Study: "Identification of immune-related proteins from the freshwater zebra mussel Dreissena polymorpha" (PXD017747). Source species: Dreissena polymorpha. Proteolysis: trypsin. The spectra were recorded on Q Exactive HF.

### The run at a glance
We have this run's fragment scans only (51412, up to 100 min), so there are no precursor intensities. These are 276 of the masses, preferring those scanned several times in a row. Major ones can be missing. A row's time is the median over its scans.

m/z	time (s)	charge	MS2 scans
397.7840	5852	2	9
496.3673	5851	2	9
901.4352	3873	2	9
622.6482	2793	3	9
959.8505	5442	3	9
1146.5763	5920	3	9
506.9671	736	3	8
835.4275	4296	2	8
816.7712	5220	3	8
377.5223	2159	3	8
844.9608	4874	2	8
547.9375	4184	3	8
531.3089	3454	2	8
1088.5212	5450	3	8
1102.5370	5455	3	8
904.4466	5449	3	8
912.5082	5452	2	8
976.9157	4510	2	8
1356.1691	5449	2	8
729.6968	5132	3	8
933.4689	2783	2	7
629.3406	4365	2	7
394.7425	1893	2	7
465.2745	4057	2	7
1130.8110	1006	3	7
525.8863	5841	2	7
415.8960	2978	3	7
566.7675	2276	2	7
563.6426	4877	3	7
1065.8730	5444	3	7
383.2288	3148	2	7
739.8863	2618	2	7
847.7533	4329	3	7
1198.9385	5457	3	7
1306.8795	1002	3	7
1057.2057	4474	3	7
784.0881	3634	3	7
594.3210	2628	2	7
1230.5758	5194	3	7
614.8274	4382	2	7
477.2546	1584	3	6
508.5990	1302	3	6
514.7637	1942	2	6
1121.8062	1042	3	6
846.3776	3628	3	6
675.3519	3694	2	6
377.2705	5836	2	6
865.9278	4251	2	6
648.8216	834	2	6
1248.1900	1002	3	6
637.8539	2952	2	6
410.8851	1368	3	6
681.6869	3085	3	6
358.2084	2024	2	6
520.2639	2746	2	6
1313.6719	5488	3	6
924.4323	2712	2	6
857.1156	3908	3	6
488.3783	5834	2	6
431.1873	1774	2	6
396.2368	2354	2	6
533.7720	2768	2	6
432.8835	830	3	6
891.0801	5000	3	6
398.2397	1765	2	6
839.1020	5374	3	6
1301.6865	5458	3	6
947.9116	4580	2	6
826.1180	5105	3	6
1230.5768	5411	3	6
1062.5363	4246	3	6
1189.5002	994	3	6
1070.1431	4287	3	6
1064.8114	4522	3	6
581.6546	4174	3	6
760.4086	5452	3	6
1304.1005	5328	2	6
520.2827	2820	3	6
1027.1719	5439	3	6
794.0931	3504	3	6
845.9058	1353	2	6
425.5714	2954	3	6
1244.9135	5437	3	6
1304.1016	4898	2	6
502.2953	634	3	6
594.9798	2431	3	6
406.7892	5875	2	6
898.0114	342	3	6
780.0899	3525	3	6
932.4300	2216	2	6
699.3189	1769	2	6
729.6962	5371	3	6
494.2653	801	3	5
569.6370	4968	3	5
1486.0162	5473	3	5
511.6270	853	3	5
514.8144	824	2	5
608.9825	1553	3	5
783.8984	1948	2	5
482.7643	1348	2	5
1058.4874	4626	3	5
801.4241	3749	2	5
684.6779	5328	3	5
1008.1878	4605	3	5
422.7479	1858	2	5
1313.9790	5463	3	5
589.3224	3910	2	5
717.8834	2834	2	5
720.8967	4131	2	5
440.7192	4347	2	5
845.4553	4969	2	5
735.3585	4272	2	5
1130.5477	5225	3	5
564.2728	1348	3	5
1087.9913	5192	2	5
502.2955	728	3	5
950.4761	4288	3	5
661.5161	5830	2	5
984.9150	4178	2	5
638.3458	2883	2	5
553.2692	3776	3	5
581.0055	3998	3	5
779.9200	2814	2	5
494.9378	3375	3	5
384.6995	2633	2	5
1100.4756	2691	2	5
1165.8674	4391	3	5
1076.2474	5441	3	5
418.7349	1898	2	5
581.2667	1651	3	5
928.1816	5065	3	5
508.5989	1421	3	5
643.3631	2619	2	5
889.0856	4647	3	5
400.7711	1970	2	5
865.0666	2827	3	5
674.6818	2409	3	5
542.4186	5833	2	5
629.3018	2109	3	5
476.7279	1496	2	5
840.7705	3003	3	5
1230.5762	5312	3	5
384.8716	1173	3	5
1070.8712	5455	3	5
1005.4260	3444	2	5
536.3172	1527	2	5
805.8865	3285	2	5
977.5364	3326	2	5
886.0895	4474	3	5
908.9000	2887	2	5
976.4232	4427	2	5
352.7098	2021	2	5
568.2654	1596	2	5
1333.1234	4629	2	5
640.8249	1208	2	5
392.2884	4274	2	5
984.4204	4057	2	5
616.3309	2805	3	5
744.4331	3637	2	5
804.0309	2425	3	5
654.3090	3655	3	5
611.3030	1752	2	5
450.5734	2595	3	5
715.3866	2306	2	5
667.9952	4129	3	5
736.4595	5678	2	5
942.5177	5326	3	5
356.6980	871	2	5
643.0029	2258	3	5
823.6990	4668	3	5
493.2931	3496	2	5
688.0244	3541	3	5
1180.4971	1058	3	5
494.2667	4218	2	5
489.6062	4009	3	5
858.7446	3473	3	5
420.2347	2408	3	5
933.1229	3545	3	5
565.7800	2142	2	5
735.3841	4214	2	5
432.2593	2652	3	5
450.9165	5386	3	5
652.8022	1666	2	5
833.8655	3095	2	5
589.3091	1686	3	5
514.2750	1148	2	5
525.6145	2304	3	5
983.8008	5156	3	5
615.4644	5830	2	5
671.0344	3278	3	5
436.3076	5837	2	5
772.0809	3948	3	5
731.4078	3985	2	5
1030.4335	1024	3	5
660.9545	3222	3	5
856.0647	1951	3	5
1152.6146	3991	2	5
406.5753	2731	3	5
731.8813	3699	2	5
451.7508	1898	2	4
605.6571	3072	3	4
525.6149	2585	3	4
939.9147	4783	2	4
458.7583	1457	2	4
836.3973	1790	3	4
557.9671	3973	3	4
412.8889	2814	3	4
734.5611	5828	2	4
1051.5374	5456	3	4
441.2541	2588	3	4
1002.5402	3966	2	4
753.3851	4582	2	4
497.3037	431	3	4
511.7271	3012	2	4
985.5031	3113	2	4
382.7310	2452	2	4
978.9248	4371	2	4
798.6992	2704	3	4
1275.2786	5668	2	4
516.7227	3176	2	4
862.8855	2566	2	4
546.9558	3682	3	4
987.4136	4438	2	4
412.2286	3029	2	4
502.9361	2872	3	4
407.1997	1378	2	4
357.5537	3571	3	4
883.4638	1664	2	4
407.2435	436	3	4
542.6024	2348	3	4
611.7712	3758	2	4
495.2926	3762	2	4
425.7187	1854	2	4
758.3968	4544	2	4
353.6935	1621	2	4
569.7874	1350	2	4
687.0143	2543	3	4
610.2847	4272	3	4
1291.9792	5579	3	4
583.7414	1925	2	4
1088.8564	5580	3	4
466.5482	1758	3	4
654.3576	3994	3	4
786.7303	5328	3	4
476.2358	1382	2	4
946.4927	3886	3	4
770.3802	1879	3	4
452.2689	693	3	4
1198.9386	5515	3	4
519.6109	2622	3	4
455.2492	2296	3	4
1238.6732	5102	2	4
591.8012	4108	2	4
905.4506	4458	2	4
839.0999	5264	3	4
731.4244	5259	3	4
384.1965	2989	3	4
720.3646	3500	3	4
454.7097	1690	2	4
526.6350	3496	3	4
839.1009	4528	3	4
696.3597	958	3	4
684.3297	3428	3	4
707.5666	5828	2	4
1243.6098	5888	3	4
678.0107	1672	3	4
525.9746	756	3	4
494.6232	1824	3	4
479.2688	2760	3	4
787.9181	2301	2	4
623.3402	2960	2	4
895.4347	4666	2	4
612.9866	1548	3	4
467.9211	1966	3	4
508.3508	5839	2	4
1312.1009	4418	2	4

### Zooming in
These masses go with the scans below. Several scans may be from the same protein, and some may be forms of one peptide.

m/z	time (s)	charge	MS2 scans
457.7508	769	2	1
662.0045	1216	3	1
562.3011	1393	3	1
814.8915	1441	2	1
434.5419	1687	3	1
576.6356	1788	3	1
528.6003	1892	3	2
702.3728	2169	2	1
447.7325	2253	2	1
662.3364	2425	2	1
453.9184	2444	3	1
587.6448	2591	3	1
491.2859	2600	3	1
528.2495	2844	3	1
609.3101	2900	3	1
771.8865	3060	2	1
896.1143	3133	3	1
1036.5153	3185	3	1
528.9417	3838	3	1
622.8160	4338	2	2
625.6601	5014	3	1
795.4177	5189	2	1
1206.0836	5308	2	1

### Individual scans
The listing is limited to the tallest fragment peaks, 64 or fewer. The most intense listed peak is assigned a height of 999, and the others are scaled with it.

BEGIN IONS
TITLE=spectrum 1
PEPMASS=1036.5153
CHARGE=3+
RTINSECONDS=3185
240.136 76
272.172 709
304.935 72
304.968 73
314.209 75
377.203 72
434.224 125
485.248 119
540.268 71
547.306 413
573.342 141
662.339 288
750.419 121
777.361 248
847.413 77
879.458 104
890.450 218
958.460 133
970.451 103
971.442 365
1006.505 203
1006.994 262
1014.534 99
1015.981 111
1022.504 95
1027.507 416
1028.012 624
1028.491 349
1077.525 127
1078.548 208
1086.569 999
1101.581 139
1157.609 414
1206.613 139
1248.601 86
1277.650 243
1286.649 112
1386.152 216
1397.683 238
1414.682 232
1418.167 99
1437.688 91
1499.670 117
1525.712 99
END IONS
First choice: TVIEGLHEQAQAC(+57.02)KQQEAPVIDDLGTEK
Estimated confidence: confident
From: SH3 domain-containing protein (DPMN_194384, A0A9D3XYY4)
Annotated peaks:
m/z 1086.569: y10
m/z 1157.609: y11
m/z 547.306: y5
m/z 662.339: y6
m/z 1006.994: y18-NH3++
m/z 777.361: y7
m/z 1277.650: b12
m/z 1397.683: y25++
m/z 890.450: y8
m/z 1078.548: b10
m/z 1006.505: y18-H2O++
m/z 1206.613: b11
m/z 434.224: y4
m/z 750.419: b7
m/z 1286.649: y12
m/z 879.458: b8
m/z 1437.688: b13
m/z 847.413: b15++
m/z 314.209: b3
m/z 377.203: y3
m/z 540.268: int. PVIDD

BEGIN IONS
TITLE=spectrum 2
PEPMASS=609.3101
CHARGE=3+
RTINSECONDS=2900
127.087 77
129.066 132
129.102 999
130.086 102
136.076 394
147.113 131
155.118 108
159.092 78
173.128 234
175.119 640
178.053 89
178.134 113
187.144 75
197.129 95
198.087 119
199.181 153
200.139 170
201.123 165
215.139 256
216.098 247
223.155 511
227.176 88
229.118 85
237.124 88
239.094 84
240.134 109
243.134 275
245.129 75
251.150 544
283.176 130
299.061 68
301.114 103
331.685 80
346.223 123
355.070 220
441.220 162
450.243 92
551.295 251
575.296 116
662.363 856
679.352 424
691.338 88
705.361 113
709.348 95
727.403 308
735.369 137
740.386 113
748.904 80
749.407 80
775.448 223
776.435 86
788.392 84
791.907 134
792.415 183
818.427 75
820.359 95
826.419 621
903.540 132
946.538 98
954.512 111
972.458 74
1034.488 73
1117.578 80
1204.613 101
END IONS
First choice: HLLEESYKFQTFQR
Estimated confidence: confident
From: SH3 domain-containing protein (DPMN_194384, A0A9D3XYY4)
Annotated peaks:
m/z 175.119: y1
m/z 826.419: y6
m/z 251.150: b2
m/z 223.155: a2
m/z 679.352: y5
m/z 136.076: imm Y
m/z 551.295: y4
m/z 346.223: b3-H2O
m/z 954.512: y7
m/z 1204.613: y9
m/z 709.348: b6
m/z 450.243: y3
m/z 691.338: b6-H2O
m/z 788.392: y12++
m/z 1117.578: y8

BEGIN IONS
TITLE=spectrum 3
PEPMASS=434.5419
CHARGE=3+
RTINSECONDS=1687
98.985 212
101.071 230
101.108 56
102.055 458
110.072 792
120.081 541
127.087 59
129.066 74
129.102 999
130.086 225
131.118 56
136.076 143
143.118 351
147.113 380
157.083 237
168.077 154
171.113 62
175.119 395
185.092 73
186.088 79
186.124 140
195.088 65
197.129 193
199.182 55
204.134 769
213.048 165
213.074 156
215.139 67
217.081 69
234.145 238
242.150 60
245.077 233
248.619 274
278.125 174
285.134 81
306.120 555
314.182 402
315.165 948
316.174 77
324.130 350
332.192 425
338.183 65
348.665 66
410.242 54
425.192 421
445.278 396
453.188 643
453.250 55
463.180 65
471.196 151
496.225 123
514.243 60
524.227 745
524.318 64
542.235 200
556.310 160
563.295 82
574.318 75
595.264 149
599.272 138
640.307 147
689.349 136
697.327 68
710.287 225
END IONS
First choice: EGHFAADEIQGK
Estimated confidence: confident
From: SH3 domain-containing protein (DPMN_194384, A0A9D3XYY4)
Annotated peaks:
m/z 129.102: y1-H2O
m/z 315.165: y3-NH3
m/z 110.072: imm H
m/z 204.134: y2
m/z 524.227: b5-H2O
m/z 453.188: b4-H2O
m/z 306.120: b3-H2O
m/z 120.081: imm F
m/z 102.055: a1
m/z 332.192: y3
m/z 314.182: y3-H2O
m/z 445.278: y4
m/z 147.113: y1
m/z 324.130: b3
m/z 245.077: int. DE
m/z 101.071: imm Q
m/z 710.287: b7-H2O
m/z 130.086: y1-NH3
m/z 542.235: b5
m/z 556.310: y5-H2O
m/z 471.196: b4
m/z 595.264: b6-H2O
m/z 186.124: y2-H2O
m/z 689.349: y6
m/z 285.134: int. HF
m/z 186.088: int. QG
m/z 574.318: y5
m/z 217.081: int. DE-CO
m/z 195.088: int. GH
m/z 242.150: int. IQ
m/z 514.243: a5
m/z 101.108: imm K

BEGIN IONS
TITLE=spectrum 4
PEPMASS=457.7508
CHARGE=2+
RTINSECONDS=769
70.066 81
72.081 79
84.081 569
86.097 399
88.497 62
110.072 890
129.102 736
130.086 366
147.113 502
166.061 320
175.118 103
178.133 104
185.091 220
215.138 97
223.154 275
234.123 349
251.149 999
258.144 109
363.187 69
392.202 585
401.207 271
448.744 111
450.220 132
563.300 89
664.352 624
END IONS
First choice: LHTLSSEK
Estimated confidence: confident
From: SH3 domain-containing protein (DPMN_194384, A0A9D3XYY4)
Annotated peaks:
m/z 251.149: b2
m/z 110.072: imm H
m/z 129.102: y1-H2O
m/z 664.352: y6
m/z 392.202: y7-H2O++
m/z 84.081: imm K-NH3
m/z 147.113: y1
m/z 86.097: imm L/I
m/z 130.086: y1-NH3
m/z 223.154: a2
m/z 401.207: y7++
m/z 450.220: y4
m/z 448.744: precursor-H2O++
m/z 258.144: y2-H2O
m/z 215.138: int. TL
m/z 563.300: y5
m/z 363.187: y3

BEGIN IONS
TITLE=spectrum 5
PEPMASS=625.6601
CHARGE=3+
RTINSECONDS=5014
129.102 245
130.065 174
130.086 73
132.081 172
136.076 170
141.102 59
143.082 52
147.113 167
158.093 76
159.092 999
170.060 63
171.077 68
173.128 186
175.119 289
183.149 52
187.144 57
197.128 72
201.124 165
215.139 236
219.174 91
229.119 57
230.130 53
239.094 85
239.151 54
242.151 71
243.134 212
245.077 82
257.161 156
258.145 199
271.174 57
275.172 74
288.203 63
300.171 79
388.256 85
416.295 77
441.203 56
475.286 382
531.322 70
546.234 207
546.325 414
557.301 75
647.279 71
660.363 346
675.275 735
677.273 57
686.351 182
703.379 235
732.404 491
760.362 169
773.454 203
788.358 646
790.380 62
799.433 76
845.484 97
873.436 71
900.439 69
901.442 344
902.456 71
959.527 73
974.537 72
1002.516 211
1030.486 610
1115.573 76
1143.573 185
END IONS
First choice: ERMEEILELWASLQK
Estimated confidence: confident
From: SH3 domain-containing protein (DPMN_194384, A0A9D3XYY4)
Annotated peaks:
m/z 159.092: imm W
m/z 675.275: b5
m/z 788.358: b6
m/z 1030.486: b8
m/z 732.404: y6
m/z 546.325: y5
m/z 475.286: y4
m/z 901.442: b7
m/z 129.102: y1-H2O
m/z 215.139: int. EI-CO
m/z 243.134: int. EI
m/z 546.234: b4
m/z 258.145: y2-NH3
m/z 173.128: int. SL-CO
m/z 1143.573: b9
m/z 760.362: a6
m/z 147.113: y1
m/z 201.124: int. SL
m/z 257.161: y2-H2O
m/z 845.484: y7
m/z 388.256: y3
m/z 300.171: int. LW
m/z 1115.573: a9
m/z 275.172: y2
m/z 130.086: y1-NH3
m/z 974.537: y8
m/z 242.151: int. LQ
m/z 647.279: a5

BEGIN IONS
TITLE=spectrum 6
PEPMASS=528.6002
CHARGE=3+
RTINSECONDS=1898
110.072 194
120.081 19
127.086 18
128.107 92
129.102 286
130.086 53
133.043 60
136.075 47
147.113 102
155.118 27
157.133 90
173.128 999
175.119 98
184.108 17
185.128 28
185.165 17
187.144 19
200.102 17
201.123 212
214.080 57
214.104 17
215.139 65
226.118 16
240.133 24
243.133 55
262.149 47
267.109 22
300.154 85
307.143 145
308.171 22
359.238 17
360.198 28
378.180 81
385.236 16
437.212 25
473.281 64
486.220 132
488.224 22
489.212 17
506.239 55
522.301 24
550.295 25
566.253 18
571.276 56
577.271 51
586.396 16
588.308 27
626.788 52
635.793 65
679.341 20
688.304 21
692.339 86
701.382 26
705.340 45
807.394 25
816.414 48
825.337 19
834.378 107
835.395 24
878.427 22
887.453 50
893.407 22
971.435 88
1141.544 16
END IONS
First choice: TVIEGLHEQAQAC(+57.02)K
Estimated confidence: confident
From: SH3 domain-containing protein (DPMN_194384, A0A9D3XYY4)
Annotated peaks:
m/z 173.128: a2
m/z 129.102: y1-H2O
m/z 201.123: b2
m/z 110.072: imm H
m/z 307.143: y2
m/z 486.220: y8++
m/z 834.378: y7
m/z 147.113: y1
m/z 971.435: y8
m/z 692.339: y12++
m/z 300.154: int. IEG
m/z 378.180: y3
m/z 635.793: y11++
m/z 215.139: int. IE-CO
m/z 133.043: imm C(cam)
m/z 571.276: y10++
m/z 506.239: y4
m/z 243.133: int. IE
m/z 130.086: y1-NH3
m/z 626.788: y11-H2O++
m/z 577.271: y5
m/z 705.340: y6
m/z 437.212: int. EGLH
m/z 267.109: int. HE
m/z 308.171: int. GLH
m/z 688.304: y6-NH3
m/z 489.212: y4-NH3
m/z 200.102: int. QA
m/z 1141.544: y10

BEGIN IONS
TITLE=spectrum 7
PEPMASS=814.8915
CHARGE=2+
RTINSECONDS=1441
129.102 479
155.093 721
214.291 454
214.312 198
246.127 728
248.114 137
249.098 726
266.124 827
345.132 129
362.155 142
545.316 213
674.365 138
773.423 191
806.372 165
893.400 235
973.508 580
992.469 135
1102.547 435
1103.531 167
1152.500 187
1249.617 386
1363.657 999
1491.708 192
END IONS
First choice: HQNFEAEVEANKGR
Estimated confidence: confident
From: SH3 domain-containing protein (DPMN_194384, A0A9D3XYY4)
Annotated peaks:
m/z 1363.657: y12
m/z 266.124: b2
m/z 249.098: b2-NH3
m/z 973.508: y9
m/z 1102.547: y10
m/z 1249.617: y11
m/z 545.316: y5
m/z 1491.708: y13
m/z 773.423: y7
m/z 806.372: precursor-NH3++
m/z 362.155: b3-H2O
m/z 674.365: y6
m/z 248.114: b2-H2O

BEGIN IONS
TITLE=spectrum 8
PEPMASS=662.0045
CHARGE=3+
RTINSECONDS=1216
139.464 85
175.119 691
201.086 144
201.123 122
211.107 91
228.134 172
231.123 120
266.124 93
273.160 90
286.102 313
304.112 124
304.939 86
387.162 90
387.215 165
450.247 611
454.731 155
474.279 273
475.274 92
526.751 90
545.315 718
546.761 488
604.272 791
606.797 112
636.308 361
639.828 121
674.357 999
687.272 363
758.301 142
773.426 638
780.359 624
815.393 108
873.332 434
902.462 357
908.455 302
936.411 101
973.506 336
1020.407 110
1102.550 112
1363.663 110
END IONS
Compared with scan 7, the neutral mass is about 355.22 Da heavier. Recurring here: scan 7's y5, y6, y7, y9, y10 and y12.
First choice: VQKHQNFEAEVEANKGR
Estimated confidence: confident
From: SH3 domain-containing protein (DPMN_194384, A0A9D3XYY4)
Annotated peaks:
m/z 674.357: y6
m/z 545.315: y5
m/z 175.119: y1
m/z 773.426: y7
m/z 902.462: y8
m/z 973.506: y9
m/z 474.279: y4
m/z 228.134: b2
m/z 387.215: y7++
m/z 201.086: int. EA
m/z 1102.550: y10
m/z 1363.663: y12
m/z 266.124: int. HQ
m/z 475.274: b4-H2O
m/z 211.107: b2-NH3
m/z 273.160: y5++
Looks chimeric with: DDRQGDADFQR/2 at m/z 661.79, with b3 387.162, y3 450.247, y5 636.308, b6 687.272, b7 758.301, b8 873.332, y8 936.411, b9 1020.407

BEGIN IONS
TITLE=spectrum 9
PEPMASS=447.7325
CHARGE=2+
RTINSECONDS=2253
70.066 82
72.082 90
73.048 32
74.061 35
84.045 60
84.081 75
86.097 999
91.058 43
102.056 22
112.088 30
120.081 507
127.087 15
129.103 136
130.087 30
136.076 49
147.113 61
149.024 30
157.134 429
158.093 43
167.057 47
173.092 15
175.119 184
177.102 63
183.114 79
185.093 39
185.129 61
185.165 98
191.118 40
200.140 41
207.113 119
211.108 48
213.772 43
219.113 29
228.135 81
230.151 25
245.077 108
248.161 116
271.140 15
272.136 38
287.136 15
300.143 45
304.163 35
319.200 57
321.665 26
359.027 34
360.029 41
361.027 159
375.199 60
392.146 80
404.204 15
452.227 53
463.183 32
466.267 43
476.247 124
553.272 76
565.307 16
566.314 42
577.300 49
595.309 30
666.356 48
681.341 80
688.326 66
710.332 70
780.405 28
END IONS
First choice: ALDEFATK
Estimated confidence: confident
From: SH3 domain-containing protein (DPMN_194384, A0A9D3XYY4)
Annotated peaks:
m/z 86.097: imm L/I
m/z 120.081: imm F
m/z 157.134: a2
m/z 129.103: y1-H2O
m/z 248.161: y2
m/z 245.077: int. DE
m/z 392.146: int. DEF
m/z 84.081: imm K-NH3
m/z 710.332: y6
m/z 185.129: b2
m/z 147.113: y1
m/z 84.045: imm E-H2O
m/z 319.200: y3
m/z 577.300: y5-H2O
m/z 466.267: y4
m/z 191.118: int. FA-CO
m/z 74.061: imm T
m/z 463.183: int. DEFA
m/z 595.309: y5
m/z 130.087: y1-NH3
m/z 219.113: int. FA
m/z 230.151: y2-H2O
m/z 102.056: imm E
m/z 173.092: int. AT

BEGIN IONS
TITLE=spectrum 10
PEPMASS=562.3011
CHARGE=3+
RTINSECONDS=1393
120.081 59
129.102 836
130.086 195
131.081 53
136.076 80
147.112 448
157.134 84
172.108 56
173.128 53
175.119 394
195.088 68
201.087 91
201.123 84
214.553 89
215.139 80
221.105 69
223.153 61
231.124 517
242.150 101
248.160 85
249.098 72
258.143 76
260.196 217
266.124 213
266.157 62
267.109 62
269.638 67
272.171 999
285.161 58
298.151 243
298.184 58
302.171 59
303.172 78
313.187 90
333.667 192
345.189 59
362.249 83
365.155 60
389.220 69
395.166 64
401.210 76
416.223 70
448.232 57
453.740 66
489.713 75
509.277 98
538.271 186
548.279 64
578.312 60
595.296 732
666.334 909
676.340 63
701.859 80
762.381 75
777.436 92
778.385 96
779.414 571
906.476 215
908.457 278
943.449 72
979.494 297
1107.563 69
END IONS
First choice: KHQALQAELAGHEPR
Estimated confidence: confident
From: SH3 domain-containing protein (DPMN_194384, A0A9D3XYY4)
Annotated peaks:
m/z 272.171: y2
m/z 666.334: y6
m/z 595.296: y5
m/z 779.414: y7
m/z 175.119: y1
m/z 979.494: y9
m/z 908.457: y8
m/z 298.151: y5++
m/z 906.476: b8
m/z 266.124: int. HQ
m/z 333.667: y6++
m/z 538.271: y4
m/z 242.150: int. LQ
m/z 777.436: b7
m/z 201.087: int. AE
m/z 313.187: int. QAL
m/z 701.859: y13-NH3++
m/z 401.210: y3
m/z 762.381: y7-NH3
m/z 249.098: int. HE-H2O
m/z 1107.563: y10
m/z 389.220: b7++
m/z 195.088: int. GH
m/z 269.638: y4++
m/z 453.740: b8++
m/z 395.166: int. AGHE
m/z 267.109: int. HE
m/z 266.157: b2
m/z 345.189: b6-NH3++
m/z 448.232: b4-NH3

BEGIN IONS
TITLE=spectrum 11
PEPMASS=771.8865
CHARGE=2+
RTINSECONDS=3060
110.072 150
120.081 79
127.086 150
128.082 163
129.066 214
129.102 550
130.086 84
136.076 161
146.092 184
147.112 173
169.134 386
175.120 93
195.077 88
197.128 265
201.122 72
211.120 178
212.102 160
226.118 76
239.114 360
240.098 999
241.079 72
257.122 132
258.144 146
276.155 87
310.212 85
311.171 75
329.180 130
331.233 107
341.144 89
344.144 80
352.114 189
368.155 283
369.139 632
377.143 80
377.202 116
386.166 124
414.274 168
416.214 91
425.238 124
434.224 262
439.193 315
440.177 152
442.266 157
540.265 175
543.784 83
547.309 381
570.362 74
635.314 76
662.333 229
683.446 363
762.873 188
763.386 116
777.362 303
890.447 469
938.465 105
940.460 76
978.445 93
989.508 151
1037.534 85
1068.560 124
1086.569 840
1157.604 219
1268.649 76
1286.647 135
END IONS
Relative to scan 1, the neutral mass is about 1564.77 Da lighter. Recurring here: scan 1's y4, y5, y6, y7, y8, y10, y11 and y12.
First choice: QQEAPVIDDLGTEK
Estimated confidence: confident
From: SH3 domain-containing protein (DPMN_194384, A0A9D3XYY4)
Annotated peaks:
m/z 240.098: b2-NH3
m/z 1086.569: y10
m/z 369.139: b3-NH3
m/z 129.102: y1-H2O
m/z 890.447: y8
m/z 169.134: int. PV-CO
m/z 547.309: y5
m/z 239.114: b2-H2O
m/z 439.193: b4-H2O
m/z 777.362: y7
m/z 368.155: b3-H2O
m/z 197.128: int. PV
m/z 434.224: y4
m/z 662.333: y6
m/z 1157.604: y11
m/z 762.873: precursor-H2O++
m/z 540.265: int. PVIDD
m/z 147.112: y1
m/z 440.177: b4-NH3
m/z 989.508: y9
m/z 258.144: y2-H2O
m/z 1286.647: y12
m/z 257.122: b2
m/z 386.166: b3
m/z 1068.560: y10-H2O
m/z 425.238: int. PVID
m/z 377.202: y3
m/z 978.445: b9-H2O
m/z 416.214: y4-H2O
m/z 276.155: y2
m/z 310.212: int. PVI
m/z 130.086: y1-NH3
m/z 543.784: y10++
m/z 344.144: int. IDD
m/z 635.314: b6-H2O

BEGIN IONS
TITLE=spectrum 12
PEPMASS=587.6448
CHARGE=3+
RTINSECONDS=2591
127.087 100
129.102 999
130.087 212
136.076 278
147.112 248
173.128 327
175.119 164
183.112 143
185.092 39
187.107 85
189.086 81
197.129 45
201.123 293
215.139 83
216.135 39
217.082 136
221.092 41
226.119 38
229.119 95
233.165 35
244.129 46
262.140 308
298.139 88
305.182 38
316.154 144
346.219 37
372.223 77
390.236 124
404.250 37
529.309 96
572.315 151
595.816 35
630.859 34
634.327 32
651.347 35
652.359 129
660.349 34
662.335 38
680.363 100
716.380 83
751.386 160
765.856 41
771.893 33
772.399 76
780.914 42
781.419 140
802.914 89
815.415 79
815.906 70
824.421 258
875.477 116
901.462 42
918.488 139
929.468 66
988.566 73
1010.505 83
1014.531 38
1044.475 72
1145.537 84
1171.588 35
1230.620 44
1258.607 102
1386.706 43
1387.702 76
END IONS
First choice: ISELEDRWQTLKDK
Estimated confidence: confident
From: SH3 domain-containing protein (DPMN_194384, A0A9D3XYY4)
Annotated peaks:
m/z 129.102: y1-H2O
m/z 173.128: a2
m/z 262.140: y2
m/z 201.123: b2
m/z 824.421: y13++
m/z 147.112: y1
m/z 130.087: y1-NH3
m/z 183.112: b2-H2O
m/z 390.236: y3
m/z 1258.607: b10
m/z 187.107: y3-NH3++
m/z 716.380: y11++
m/z 815.415: y13-H2O++
m/z 372.223: y3-H2O
m/z 772.399: y12-NH3++
m/z 815.906: y13-NH3++
m/z 244.129: y2-H2O
m/z 901.462: y7-NH3
m/z 780.914: y12++
m/z 771.893: y12-H2O++

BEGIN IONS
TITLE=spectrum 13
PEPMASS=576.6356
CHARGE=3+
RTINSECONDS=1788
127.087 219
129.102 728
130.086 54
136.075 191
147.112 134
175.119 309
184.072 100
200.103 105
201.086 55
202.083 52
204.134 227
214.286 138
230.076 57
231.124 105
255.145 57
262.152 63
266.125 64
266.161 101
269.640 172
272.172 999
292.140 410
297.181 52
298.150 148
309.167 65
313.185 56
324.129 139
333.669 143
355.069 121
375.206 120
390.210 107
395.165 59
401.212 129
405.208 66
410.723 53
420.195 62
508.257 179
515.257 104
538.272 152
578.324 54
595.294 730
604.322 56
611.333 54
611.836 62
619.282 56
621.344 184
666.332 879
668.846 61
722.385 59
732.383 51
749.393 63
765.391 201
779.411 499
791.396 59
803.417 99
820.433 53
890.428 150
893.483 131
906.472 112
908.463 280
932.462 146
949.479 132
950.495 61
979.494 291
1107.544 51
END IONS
Compared with scan 10, this peptide measures about 43.00 Da heavier. The peaks in common include scan 10's y5, y5++, y6, y6++, y7, y8, y9 and y10. Shifted by that mass, divided by the ion's charge: scan 10's b2 to 309.167, b7 to 820.433, b7++ to 410.723, b8 to 949.479.
First choice: (+43.01)-KHQALQAELAGHEPR
Estimated confidence: tentative
Close rivals: K(+43.01)HQALQAELAGHEPR [doubtful]
From: SH3 domain-containing protein (DPMN_194384, A0A9D3XYY4)
Annotated peaks (best match):
m/z 272.172: y2
m/z 666.332: y6
m/z 595.294: y5
m/z 779.411: y7
m/z 292.140: b2-NH3
m/z 175.119: y1
m/z 979.494: y9
m/z 908.463: y8
m/z 621.344: b5
m/z 508.257: b4
m/z 269.640: y4++
m/z 538.272: y4
m/z 298.150: y5++
m/z 932.462: b8-NH3
m/z 333.669: y6++
m/z 324.129: int. GHE
m/z 949.479: b8
m/z 401.212: y3
m/z 375.206: b6++
m/z 390.210: y7++
m/z 200.103: int. QA
m/z 803.417: b7-NH3
m/z 309.167: b2
m/z 266.125: int. HQ
m/z 749.393: b6
m/z 420.195: b3-NH3
m/z 395.165: int. AGHE
m/z 255.145: y2-NH3
m/z 313.185: int. QAL
m/z 604.322: b5-NH3
m/z 201.086: int. AE
m/z 410.723: b7++
m/z 820.433: b7
m/z 1107.544: y10
m/z 732.383: b6-NH3

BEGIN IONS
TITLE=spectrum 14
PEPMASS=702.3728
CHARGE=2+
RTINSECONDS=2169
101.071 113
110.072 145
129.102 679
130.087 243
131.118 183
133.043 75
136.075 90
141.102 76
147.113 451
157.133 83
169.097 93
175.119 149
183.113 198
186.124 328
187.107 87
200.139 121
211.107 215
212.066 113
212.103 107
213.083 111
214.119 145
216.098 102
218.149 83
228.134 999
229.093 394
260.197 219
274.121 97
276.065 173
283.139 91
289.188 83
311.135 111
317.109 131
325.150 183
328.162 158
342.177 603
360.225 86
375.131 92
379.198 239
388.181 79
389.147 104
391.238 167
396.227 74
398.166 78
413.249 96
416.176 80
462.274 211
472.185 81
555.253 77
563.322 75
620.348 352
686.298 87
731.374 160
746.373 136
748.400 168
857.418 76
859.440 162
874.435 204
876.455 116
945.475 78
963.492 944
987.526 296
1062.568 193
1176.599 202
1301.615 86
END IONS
First choice: INNVSQQGTAMIK
Estimated confidence: confident
From: SH3 domain-containing protein (DPMN_194384, A0A9D3XYY4)
Annotated peaks:
m/z 228.134: b2
m/z 963.492: y9
m/z 129.102: y1-H2O
m/z 342.177: b3
m/z 147.113: y1
m/z 229.093: int. NN
m/z 620.348: y6
m/z 186.124: int. NV-CO
m/z 130.087: y1-NH3
m/z 260.197: y2
m/z 211.107: b2-NH3
m/z 462.274: y4
m/z 1176.599: y11
m/z 1062.568: y10
m/z 325.150: b3-NH3
m/z 748.400: y7
m/z 391.238: y3
m/z 859.440: y8-NH3
m/z 731.374: y7-NH3
m/z 328.162: int. NNV
m/z 214.119: int. NV
m/z 200.139: a2
m/z 876.455: y8
m/z 101.071: imm Q
m/z 216.098: int. SQ
m/z 169.097: int. VS-H2O
m/z 187.107: int. VS
m/z 945.475: y9-H2O
m/z 563.322: y5
Looks chimeric with: SDNVIQSNEQLR/2 at m/z 701.85, with y1 175.119, b3 317.109, b4 416.176, y7 874.435, y8 987.526

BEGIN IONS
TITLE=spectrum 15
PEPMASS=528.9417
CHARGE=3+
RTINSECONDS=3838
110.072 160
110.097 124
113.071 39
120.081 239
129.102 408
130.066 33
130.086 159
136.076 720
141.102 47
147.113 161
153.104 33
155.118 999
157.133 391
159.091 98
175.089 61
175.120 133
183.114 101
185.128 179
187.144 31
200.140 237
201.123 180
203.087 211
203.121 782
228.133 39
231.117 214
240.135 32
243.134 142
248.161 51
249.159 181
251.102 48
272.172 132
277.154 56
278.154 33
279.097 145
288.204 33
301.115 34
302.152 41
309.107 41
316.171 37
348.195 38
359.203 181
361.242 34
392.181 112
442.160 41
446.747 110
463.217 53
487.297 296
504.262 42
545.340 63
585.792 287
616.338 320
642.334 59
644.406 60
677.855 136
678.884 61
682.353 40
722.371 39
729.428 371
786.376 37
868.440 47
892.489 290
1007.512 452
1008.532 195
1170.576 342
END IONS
First choice: VMALYDYLEKSPR
Estimated confidence: confident
From: SH3 domain-containing protein (DPMN_194384, A0A9D3XYY4)
Annotated peaks:
m/z 203.121: a2
m/z 136.076: imm Y
m/z 1007.512: y8
m/z 157.133: int. AL-CO
m/z 729.428: y6
m/z 1170.576: y9
m/z 616.338: y5
m/z 487.297: y4
m/z 892.489: y7
m/z 585.792: y9++
m/z 231.117: b2
m/z 249.159: int. LY-CO
m/z 359.203: y3
m/z 185.128: int. AL
m/z 279.097: int. YD
m/z 243.134: int. LE
m/z 677.855: y11++
m/z 175.120: y1
m/z 272.172: y2
m/z 392.181: int. LYD
m/z 446.747: y7++
m/z 642.334: y10++
m/z 277.154: int. LY
m/z 463.217: int. ALYD
m/z 251.102: int. YD-CO
m/z 504.262: y8++
m/z 302.152: b3
m/z 442.160: int. YDY
m/z 316.171: int. MAL

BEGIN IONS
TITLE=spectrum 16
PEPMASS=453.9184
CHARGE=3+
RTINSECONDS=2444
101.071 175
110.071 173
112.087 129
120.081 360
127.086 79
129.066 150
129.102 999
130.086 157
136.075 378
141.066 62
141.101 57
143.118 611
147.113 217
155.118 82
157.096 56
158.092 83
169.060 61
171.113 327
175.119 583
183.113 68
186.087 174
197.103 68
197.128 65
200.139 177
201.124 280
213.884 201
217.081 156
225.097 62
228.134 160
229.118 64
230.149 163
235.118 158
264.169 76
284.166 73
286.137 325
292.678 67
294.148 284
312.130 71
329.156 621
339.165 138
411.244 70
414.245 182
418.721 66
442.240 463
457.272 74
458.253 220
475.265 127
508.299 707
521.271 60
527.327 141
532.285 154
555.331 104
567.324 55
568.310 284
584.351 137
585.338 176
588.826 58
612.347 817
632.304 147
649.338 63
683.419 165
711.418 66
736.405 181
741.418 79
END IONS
First choice: GRDLIGVQNLM(+15.99)K
Estimated confidence: confident
From: SH3 domain-containing protein (DPMN_194384, A0A9D3XYY4)
Annotated peaks:
m/z 129.102: y1-H2O
m/z 612.347: b6
m/z 329.156: b3
m/z 442.240: b4
m/z 294.148: y2
m/z 147.113: y1
m/z 414.245: a4
m/z 585.338: y5-CH4SO
m/z 101.071: imm Q
m/z 683.419: a7
m/z 230.149: y2-CH4SO
m/z 130.086: y1-NH3
m/z 632.304: y5-NH3
m/z 527.327: a5
m/z 584.351: a6
m/z 112.087: imm R-NH3
m/z 555.331: b5
m/z 312.130: b3-NH3
m/z 197.103: b2-NH3
m/z 711.418: b7
m/z 649.338: y5
m/z 521.271: y4
Looks chimeric with: GLDIPHVR/2 at m/z 453.76, with b2 171.113, y1 175.119, b3 286.137, y3 411.244, y4 508.299, y6 736.405

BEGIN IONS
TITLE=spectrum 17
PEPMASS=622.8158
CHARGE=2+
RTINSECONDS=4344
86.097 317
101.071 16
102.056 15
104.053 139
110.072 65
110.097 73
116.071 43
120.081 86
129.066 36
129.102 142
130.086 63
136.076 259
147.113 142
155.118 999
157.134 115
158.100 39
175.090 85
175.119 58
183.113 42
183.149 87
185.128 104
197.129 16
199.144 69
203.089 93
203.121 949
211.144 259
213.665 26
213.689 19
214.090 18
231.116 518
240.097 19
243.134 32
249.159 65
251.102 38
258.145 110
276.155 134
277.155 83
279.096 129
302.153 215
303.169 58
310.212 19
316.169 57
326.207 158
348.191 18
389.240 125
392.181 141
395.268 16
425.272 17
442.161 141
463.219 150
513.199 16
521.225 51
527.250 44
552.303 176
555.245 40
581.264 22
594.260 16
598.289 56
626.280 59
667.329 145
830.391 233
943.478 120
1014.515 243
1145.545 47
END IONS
Against scan 15, the neutral mass is about 340.19 Da lighter. Recurring here: scan 15's b2 and b3. Moved by the same mass: that scan's y4 to 147.113 (y1 here), y5 to 276.155 (y2 here), y6 to 389.240 (y3 here), y7 to 552.303 (y4 here), y8 to 667.329 (y5 here).
First choice: VMALYDYLEK
Estimated confidence: confident
From: SH3 domain-containing protein (DPMN_194384, A0A9D3XYY4)
Annotated peaks:
m/z 203.121: a2
m/z 231.116: b2
m/z 86.097: imm L/I
m/z 136.076: imm Y
m/z 1014.515: y8
m/z 830.391: y6
m/z 302.153: b3
m/z 552.303: y4
m/z 463.219: int. ALYD
m/z 667.329: y5
m/z 129.102: y1-H2O
m/z 147.113: y1
m/z 392.181: int. LYD
m/z 442.161: int. YDY
m/z 104.053: imm M
m/z 276.155: y2
m/z 279.096: int. YD
m/z 389.240: y3
m/z 943.478: y7
m/z 157.134: int. AL-CO
m/z 258.145: y2-H2O
m/z 185.128: int. AL
m/z 277.155: int. LY
m/z 249.159: int. LY-CO
m/z 130.086: y1-NH3
m/z 316.169: int. MAL
m/z 521.225: int. DYLE
m/z 1145.545: y9
m/z 555.245: int. LYDY
m/z 251.102: int. YD-CO
m/z 243.134: int. LE
m/z 348.191: int. ALY
m/z 102.056: imm E

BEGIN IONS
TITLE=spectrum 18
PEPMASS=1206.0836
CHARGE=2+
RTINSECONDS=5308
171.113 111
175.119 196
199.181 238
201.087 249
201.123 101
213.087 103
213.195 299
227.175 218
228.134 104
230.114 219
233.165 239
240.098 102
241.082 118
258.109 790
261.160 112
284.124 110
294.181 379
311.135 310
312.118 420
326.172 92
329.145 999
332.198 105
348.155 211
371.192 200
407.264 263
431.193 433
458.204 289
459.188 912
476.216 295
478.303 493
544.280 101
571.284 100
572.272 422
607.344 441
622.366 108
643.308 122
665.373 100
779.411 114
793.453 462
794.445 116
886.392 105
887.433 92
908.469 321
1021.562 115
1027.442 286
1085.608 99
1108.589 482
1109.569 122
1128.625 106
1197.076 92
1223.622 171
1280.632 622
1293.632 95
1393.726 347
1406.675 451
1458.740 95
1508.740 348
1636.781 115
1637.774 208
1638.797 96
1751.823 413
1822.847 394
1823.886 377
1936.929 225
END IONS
First choice: QEAFLANEDLGDSLDSVEALFK
Estimated confidence: confident
From: SH3 domain-containing protein (DPMN_194384, A0A9D3XYY4)
Annotated peaks:
m/z 329.145: b3
m/z 459.188: b4-NH3
m/z 258.109: b2
m/z 1280.632: y12
m/z 478.303: y4
m/z 1108.589: y10
m/z 793.453: y7
m/z 607.344: y5
m/z 572.272: b5-NH3
m/z 312.118: b3-NH3
m/z 1751.823: y16
m/z 1822.847: y17
m/z 294.181: y2
m/z 1508.740: y14
m/z 1393.726: y13
m/z 908.469: y8
m/z 311.135: b3-H2O
m/z 476.216: b4
m/z 458.204: b4-H2O
m/z 407.264: y3
m/z 201.087: int. EA
m/z 233.165: int. FL-CO
m/z 230.114: a2
m/z 348.155: int. EAF
m/z 1637.774: y15
m/z 1223.622: y11
m/z 643.308: b6-NH3
m/z 241.082: b2-NH3
m/z 1021.562: y9
m/z 261.160: int. FL
m/z 171.113: int. LG
m/z 886.392: b8-NH3
m/z 332.198: int. AFL
m/z 240.098: b2-H2O
m/z 201.123: int. SL
m/z 571.284: b5-H2O
m/z 1197.076: precursor-H2O++

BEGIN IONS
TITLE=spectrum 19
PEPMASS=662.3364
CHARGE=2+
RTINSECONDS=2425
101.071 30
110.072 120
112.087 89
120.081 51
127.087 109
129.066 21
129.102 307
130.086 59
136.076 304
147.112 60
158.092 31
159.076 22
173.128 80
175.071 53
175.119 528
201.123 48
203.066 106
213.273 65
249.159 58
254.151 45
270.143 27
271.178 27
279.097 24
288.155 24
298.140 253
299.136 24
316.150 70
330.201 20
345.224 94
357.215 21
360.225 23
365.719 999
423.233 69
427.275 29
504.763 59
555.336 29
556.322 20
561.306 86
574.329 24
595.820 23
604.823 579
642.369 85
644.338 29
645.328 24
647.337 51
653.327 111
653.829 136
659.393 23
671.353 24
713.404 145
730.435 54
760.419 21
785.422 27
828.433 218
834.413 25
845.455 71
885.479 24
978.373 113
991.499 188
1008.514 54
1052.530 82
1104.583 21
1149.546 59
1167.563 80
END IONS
First choice: DSLYDASQLRR
Estimated confidence: confident
From: SH3 domain-containing protein (DPMN_194384, A0A9D3XYY4)
Annotated peaks:
m/z 365.719: y6++
m/z 604.823: y10++
m/z 175.119: y1
m/z 136.076: imm Y
m/z 298.140: b3-H2O
m/z 828.433: y7-NH3
m/z 991.499: y8-NH3
m/z 713.404: y6-NH3
m/z 653.829: precursor-NH3++
m/z 653.327: precursor-H2O++
m/z 203.066: b2
m/z 112.087: imm R-NH3
m/z 561.306: y9++
m/z 642.369: y5-NH3
m/z 173.128: int. SL-CO
m/z 845.455: y7
m/z 316.150: b3
m/z 423.233: y7++
m/z 504.763: y8++
m/z 1149.546: b10
m/z 1008.514: y8
m/z 730.435: y6
m/z 175.071: a2
m/z 201.123: int. SL
m/z 158.092: y1-NH3
m/z 101.071: imm Q
m/z 555.336: y4-NH3
m/z 427.275: y3-NH3
m/z 288.155: a3
m/z 279.097: int. YD
m/z 595.820: y10-H2O++
m/z 659.393: y5
m/z 159.076: int. AS
m/z 1104.583: y9-NH3
m/z 330.201: y5++

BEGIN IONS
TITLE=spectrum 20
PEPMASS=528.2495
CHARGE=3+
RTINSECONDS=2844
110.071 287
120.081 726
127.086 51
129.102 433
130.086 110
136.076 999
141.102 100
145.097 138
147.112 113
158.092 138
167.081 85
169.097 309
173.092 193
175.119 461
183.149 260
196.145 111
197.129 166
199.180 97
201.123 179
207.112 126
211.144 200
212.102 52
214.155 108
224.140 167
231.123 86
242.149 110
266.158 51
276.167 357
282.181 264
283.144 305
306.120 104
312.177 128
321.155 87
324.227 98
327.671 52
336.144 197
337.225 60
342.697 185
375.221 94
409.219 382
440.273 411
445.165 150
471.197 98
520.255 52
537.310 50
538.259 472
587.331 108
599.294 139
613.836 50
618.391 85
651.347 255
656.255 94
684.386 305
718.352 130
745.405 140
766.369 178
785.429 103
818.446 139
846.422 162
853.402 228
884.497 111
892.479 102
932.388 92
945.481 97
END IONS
First choice: KHDAFMSDLEAYR
Estimated confidence: confident
From: SH3 domain-containing protein (DPMN_194384, A0A9D3XYY4)
Annotated peaks:
m/z 136.076: imm Y
m/z 120.081: imm F
m/z 538.259: y4
m/z 175.119: y1
m/z 409.219: y3
m/z 110.071: imm H
m/z 651.347: y5
m/z 853.402: y7
m/z 766.369: y6
m/z 599.294: b5
m/z 158.092: y1-NH3
m/z 471.197: int. HDAF
m/z 932.388: b8
m/z 321.155: y2-NH3
m/z 520.255: y4-H2O
m/z 266.158: b2

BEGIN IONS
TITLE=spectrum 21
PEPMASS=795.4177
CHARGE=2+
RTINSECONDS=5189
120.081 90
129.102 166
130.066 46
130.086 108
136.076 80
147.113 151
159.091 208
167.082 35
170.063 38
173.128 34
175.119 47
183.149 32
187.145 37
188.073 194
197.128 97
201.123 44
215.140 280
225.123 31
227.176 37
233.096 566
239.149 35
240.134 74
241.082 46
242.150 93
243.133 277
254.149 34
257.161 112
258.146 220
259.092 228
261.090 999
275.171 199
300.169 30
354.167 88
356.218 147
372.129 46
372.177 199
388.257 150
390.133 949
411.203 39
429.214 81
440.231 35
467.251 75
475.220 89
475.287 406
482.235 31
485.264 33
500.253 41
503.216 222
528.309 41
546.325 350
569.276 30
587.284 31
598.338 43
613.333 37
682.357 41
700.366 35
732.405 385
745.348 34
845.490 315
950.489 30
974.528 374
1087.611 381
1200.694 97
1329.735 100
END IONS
Compared with scan 5, the neutral mass is about 285.14 Da lighter. The peaks in common include that scan's y1, y2, y3, y4, y5, y6, y7 and y8. Shifted by that mass: scan 5's b4 to 261.090 (b2 here), b5 to 390.133 (b3 here), b6 to 503.216 (b4 here), b8 to 745.348 (b6 here).
First choice: MEEILELWASLQK
Estimated confidence: confident
From: SH3 domain-containing protein (DPMN_194384, A0A9D3XYY4)
Annotated peaks:
m/z 261.090: b2
m/z 390.133: b3
m/z 233.096: a2
m/z 475.287: y4
m/z 732.405: y6
m/z 1087.611: y9
m/z 974.528: y8
m/z 546.325: y5
m/z 845.490: y7
m/z 215.140: int. EI-CO
m/z 243.133: int. EI
m/z 259.092: int. EE
m/z 503.216: b4
m/z 258.146: y2-NH3
m/z 159.091: imm W
m/z 372.177: int. EEI
m/z 275.171: y2
m/z 129.102: y1-H2O
m/z 147.113: y1
m/z 388.257: y3
m/z 356.218: int. EIL
m/z 257.161: y2-H2O
m/z 130.086: y1-NH3
m/z 1329.735: y11
m/z 1200.694: y10
m/z 242.150: int. LQ
m/z 475.220: a4
m/z 354.167: int. EEI-H2O
m/z 429.214: int. ELW
m/z 241.082: int. EE-H2O
m/z 201.123: int. SL
m/z 528.309: y5-H2O
m/z 500.253: int. ELWA
m/z 411.203: int. ELW-H2O
m/z 227.176: int. IL
m/z 745.348: b6
m/z 173.128: int. SL-CO
m/z 225.123: int. EI-H2O
m/z 300.169: int. LW

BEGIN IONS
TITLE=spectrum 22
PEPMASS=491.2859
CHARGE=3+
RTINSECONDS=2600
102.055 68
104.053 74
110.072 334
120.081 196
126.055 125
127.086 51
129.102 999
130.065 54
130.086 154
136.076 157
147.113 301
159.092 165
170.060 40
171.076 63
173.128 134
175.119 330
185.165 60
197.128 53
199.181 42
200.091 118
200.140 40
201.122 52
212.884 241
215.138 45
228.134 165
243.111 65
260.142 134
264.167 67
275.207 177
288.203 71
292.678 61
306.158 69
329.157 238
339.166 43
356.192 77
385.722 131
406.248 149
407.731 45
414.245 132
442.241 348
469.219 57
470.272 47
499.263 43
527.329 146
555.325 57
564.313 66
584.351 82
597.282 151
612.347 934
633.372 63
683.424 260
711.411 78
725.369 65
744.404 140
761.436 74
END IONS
Against scan 16, this peptide measures about 112.10 Da heavier. Recurring here: that scan's b3, b4, b5, b6, b7 and y1. Shifted by that mass: scan 16's y2 to 406.248 (y3 here), y4 to 633.372 (y5 here), y5 to 761.436 (y6 here).
First choice: GRDLIGVQNLMKK
Estimated confidence: confident
From: SH3 domain-containing protein (DPMN_194384, A0A9D3XYY4)
Annotated peaks:
m/z 129.102: y1-H2O
m/z 612.347: b6
m/z 442.241: b4
m/z 147.113: y1
m/z 683.424: a7
m/z 329.157: b3
m/z 275.207: y2
m/z 130.086: y1-NH3
m/z 406.248: y3
m/z 527.329: a5
m/z 744.404: y6-NH3
m/z 414.245: a4
m/z 584.351: a6
m/z 711.411: b7
m/z 356.192: int. QNL
m/z 761.436: y6
m/z 104.053: imm M
m/z 633.372: y5
m/z 555.325: b5

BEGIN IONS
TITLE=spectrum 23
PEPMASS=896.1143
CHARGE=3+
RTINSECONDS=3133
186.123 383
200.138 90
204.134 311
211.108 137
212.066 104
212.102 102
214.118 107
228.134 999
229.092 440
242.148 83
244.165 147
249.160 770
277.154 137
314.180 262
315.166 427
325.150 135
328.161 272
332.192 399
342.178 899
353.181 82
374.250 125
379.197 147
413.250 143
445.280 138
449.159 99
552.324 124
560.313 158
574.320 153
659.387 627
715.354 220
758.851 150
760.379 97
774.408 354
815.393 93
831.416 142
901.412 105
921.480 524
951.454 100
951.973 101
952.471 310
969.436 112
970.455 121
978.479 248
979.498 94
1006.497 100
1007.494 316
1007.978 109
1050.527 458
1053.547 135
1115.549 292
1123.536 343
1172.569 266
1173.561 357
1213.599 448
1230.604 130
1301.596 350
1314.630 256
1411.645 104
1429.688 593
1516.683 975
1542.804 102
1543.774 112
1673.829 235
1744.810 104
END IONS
Against scan 14, this peptide measures about 1282.59 Da heavier. Recurring here: scan 14's b2 and b3. Moved by the same mass: scan 14's y1 to 1429.688 (y13 here), y2 to 1542.804 (y14 here), y3 to 1673.829 (y15 here).
First choice: INNVSQQGTAMIKEGHFAADEIQGK
Estimated confidence: confident
From: SH3 domain-containing protein (DPMN_194384, A0A9D3XYY4)
Annotated peaks:
m/z 228.134: b2
m/z 342.178: b3
m/z 1429.688: y13
m/z 229.092: int. NN
m/z 315.166: y3-NH3
m/z 332.192: y3
m/z 186.123: y2-H2O
m/z 1301.596: y12
m/z 1123.536: y21++
m/z 1007.494: y19-NH3++
m/z 204.134: y2
m/z 1115.549: y10
m/z 328.161: int. NNV
m/z 1172.569: y11
m/z 314.180: a3
m/z 978.479: y9
m/z 1673.829: y15
m/z 715.354: y13++
m/z 574.320: y5
m/z 831.416: y8
m/z 445.280: y4
m/z 211.108: b2-NH3
m/z 325.150: b3-NH3
m/z 214.118: int. NV
m/z 1542.804: y14
m/z 951.973: y18++
m/z 760.379: y7
m/z 200.138: a2
m/z 242.148: int. IQ
Looks chimeric with: YLSDTYEFDVGEARK/2 at m/z 896.92, with b2 277.154, y3 374.250, y5 560.313, y6 659.387, y7 774.408, y8 921.480, y11 1314.630, y13 1516.683

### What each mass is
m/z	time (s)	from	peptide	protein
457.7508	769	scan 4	LHTLSSEK	SH3 domain-containing protein (A0A9D3XYY4)
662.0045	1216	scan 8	VQKHQNFEAEVEANKGR	SH3 domain-containing protein (A0A9D3XYY4)
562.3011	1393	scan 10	KHQALQAELAGHEPR	SH3 domain-containing protein (A0A9D3XYY4)
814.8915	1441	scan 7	HQNFEAEVEANKGR	SH3 domain-containing protein (A0A9D3XYY4)
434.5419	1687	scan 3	EGHFAADEIQGK	SH3 domain-containing protein (A0A9D3XYY4)
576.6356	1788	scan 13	(+43.01)-KHQALQAELAGHEPR (site uncertain)	SH3 domain-containing protein (A0A9D3XYY4)
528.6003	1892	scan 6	TVIEGLHEQAQAC(+57.02)K	SH3 domain-containing protein (A0A9D3XYY4)
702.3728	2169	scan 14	INNVSQQGTAMIK	SH3 domain-containing protein (A0A9D3XYY4)
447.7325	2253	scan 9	ALDEFATK	SH3 domain-containing protein (A0A9D3XYY4)
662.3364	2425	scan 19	DSLYDASQLRR	SH3 domain-containing protein (A0A9D3XYY4)
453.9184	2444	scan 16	GRDLIGVQNLM(+15.99)K	SH3 domain-containing protein (A0A9D3XYY4)
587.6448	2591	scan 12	ISELEDRWQTLKDK	SH3 domain-containing protein (A0A9D3XYY4)
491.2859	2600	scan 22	GRDLIGVQNLMKK	SH3 domain-containing protein (A0A9D3XYY4)
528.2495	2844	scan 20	KHDAFMSDLEAYR	SH3 domain-containing protein (A0A9D3XYY4)
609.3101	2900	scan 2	HLLEESYKFQTFQR	SH3 domain-containing protein (A0A9D3XYY4)
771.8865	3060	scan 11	QQEAPVIDDLGTEK	SH3 domain-containing protein (A0A9D3XYY4)
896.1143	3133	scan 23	INNVSQQGTAMIKEGHFAADEIQGK	SH3 domain-containing protein (A0A9D3XYY4)
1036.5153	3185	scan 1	TVIEGLHEQAQAC(+57.02)KQQEAPVIDDLGTEK	SH3 domain-containing protein (A0A9D3XYY4)
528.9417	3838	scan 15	VMALYDYLEKSPR	SH3 domain-containing protein (A0A9D3XYY4)
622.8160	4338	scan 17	VMALYDYLEK	SH3 domain-containing protein (A0A9D3XYY4)
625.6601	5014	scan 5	ERMEEILELWASLQK	SH3 domain-containing protein (A0A9D3XYY4)
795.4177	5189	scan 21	MEEILELWASLQK	SH3 domain-containing protein (A0A9D3XYY4)
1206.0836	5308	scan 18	QEAFLANEDLGDSLDSVEALFK	SH3 domain-containing protein (A0A9D3XYY4)

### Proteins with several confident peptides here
- Scans 1, 2, 3, 4, 5, 6, 7, 8, 9, 10, 11, 12, 13, 14, 15, 16, 17, 18, 19, 20, 21, 22 and 23: 22 peptides of SH3 domain-containing protein (DPMN_194384, A0A9D3XYY4). These scans cover residues 45-52, 89-110, 128-135, 159-183, 214-230, 254-268, 424-489 and 542-595 of its 1925 residues.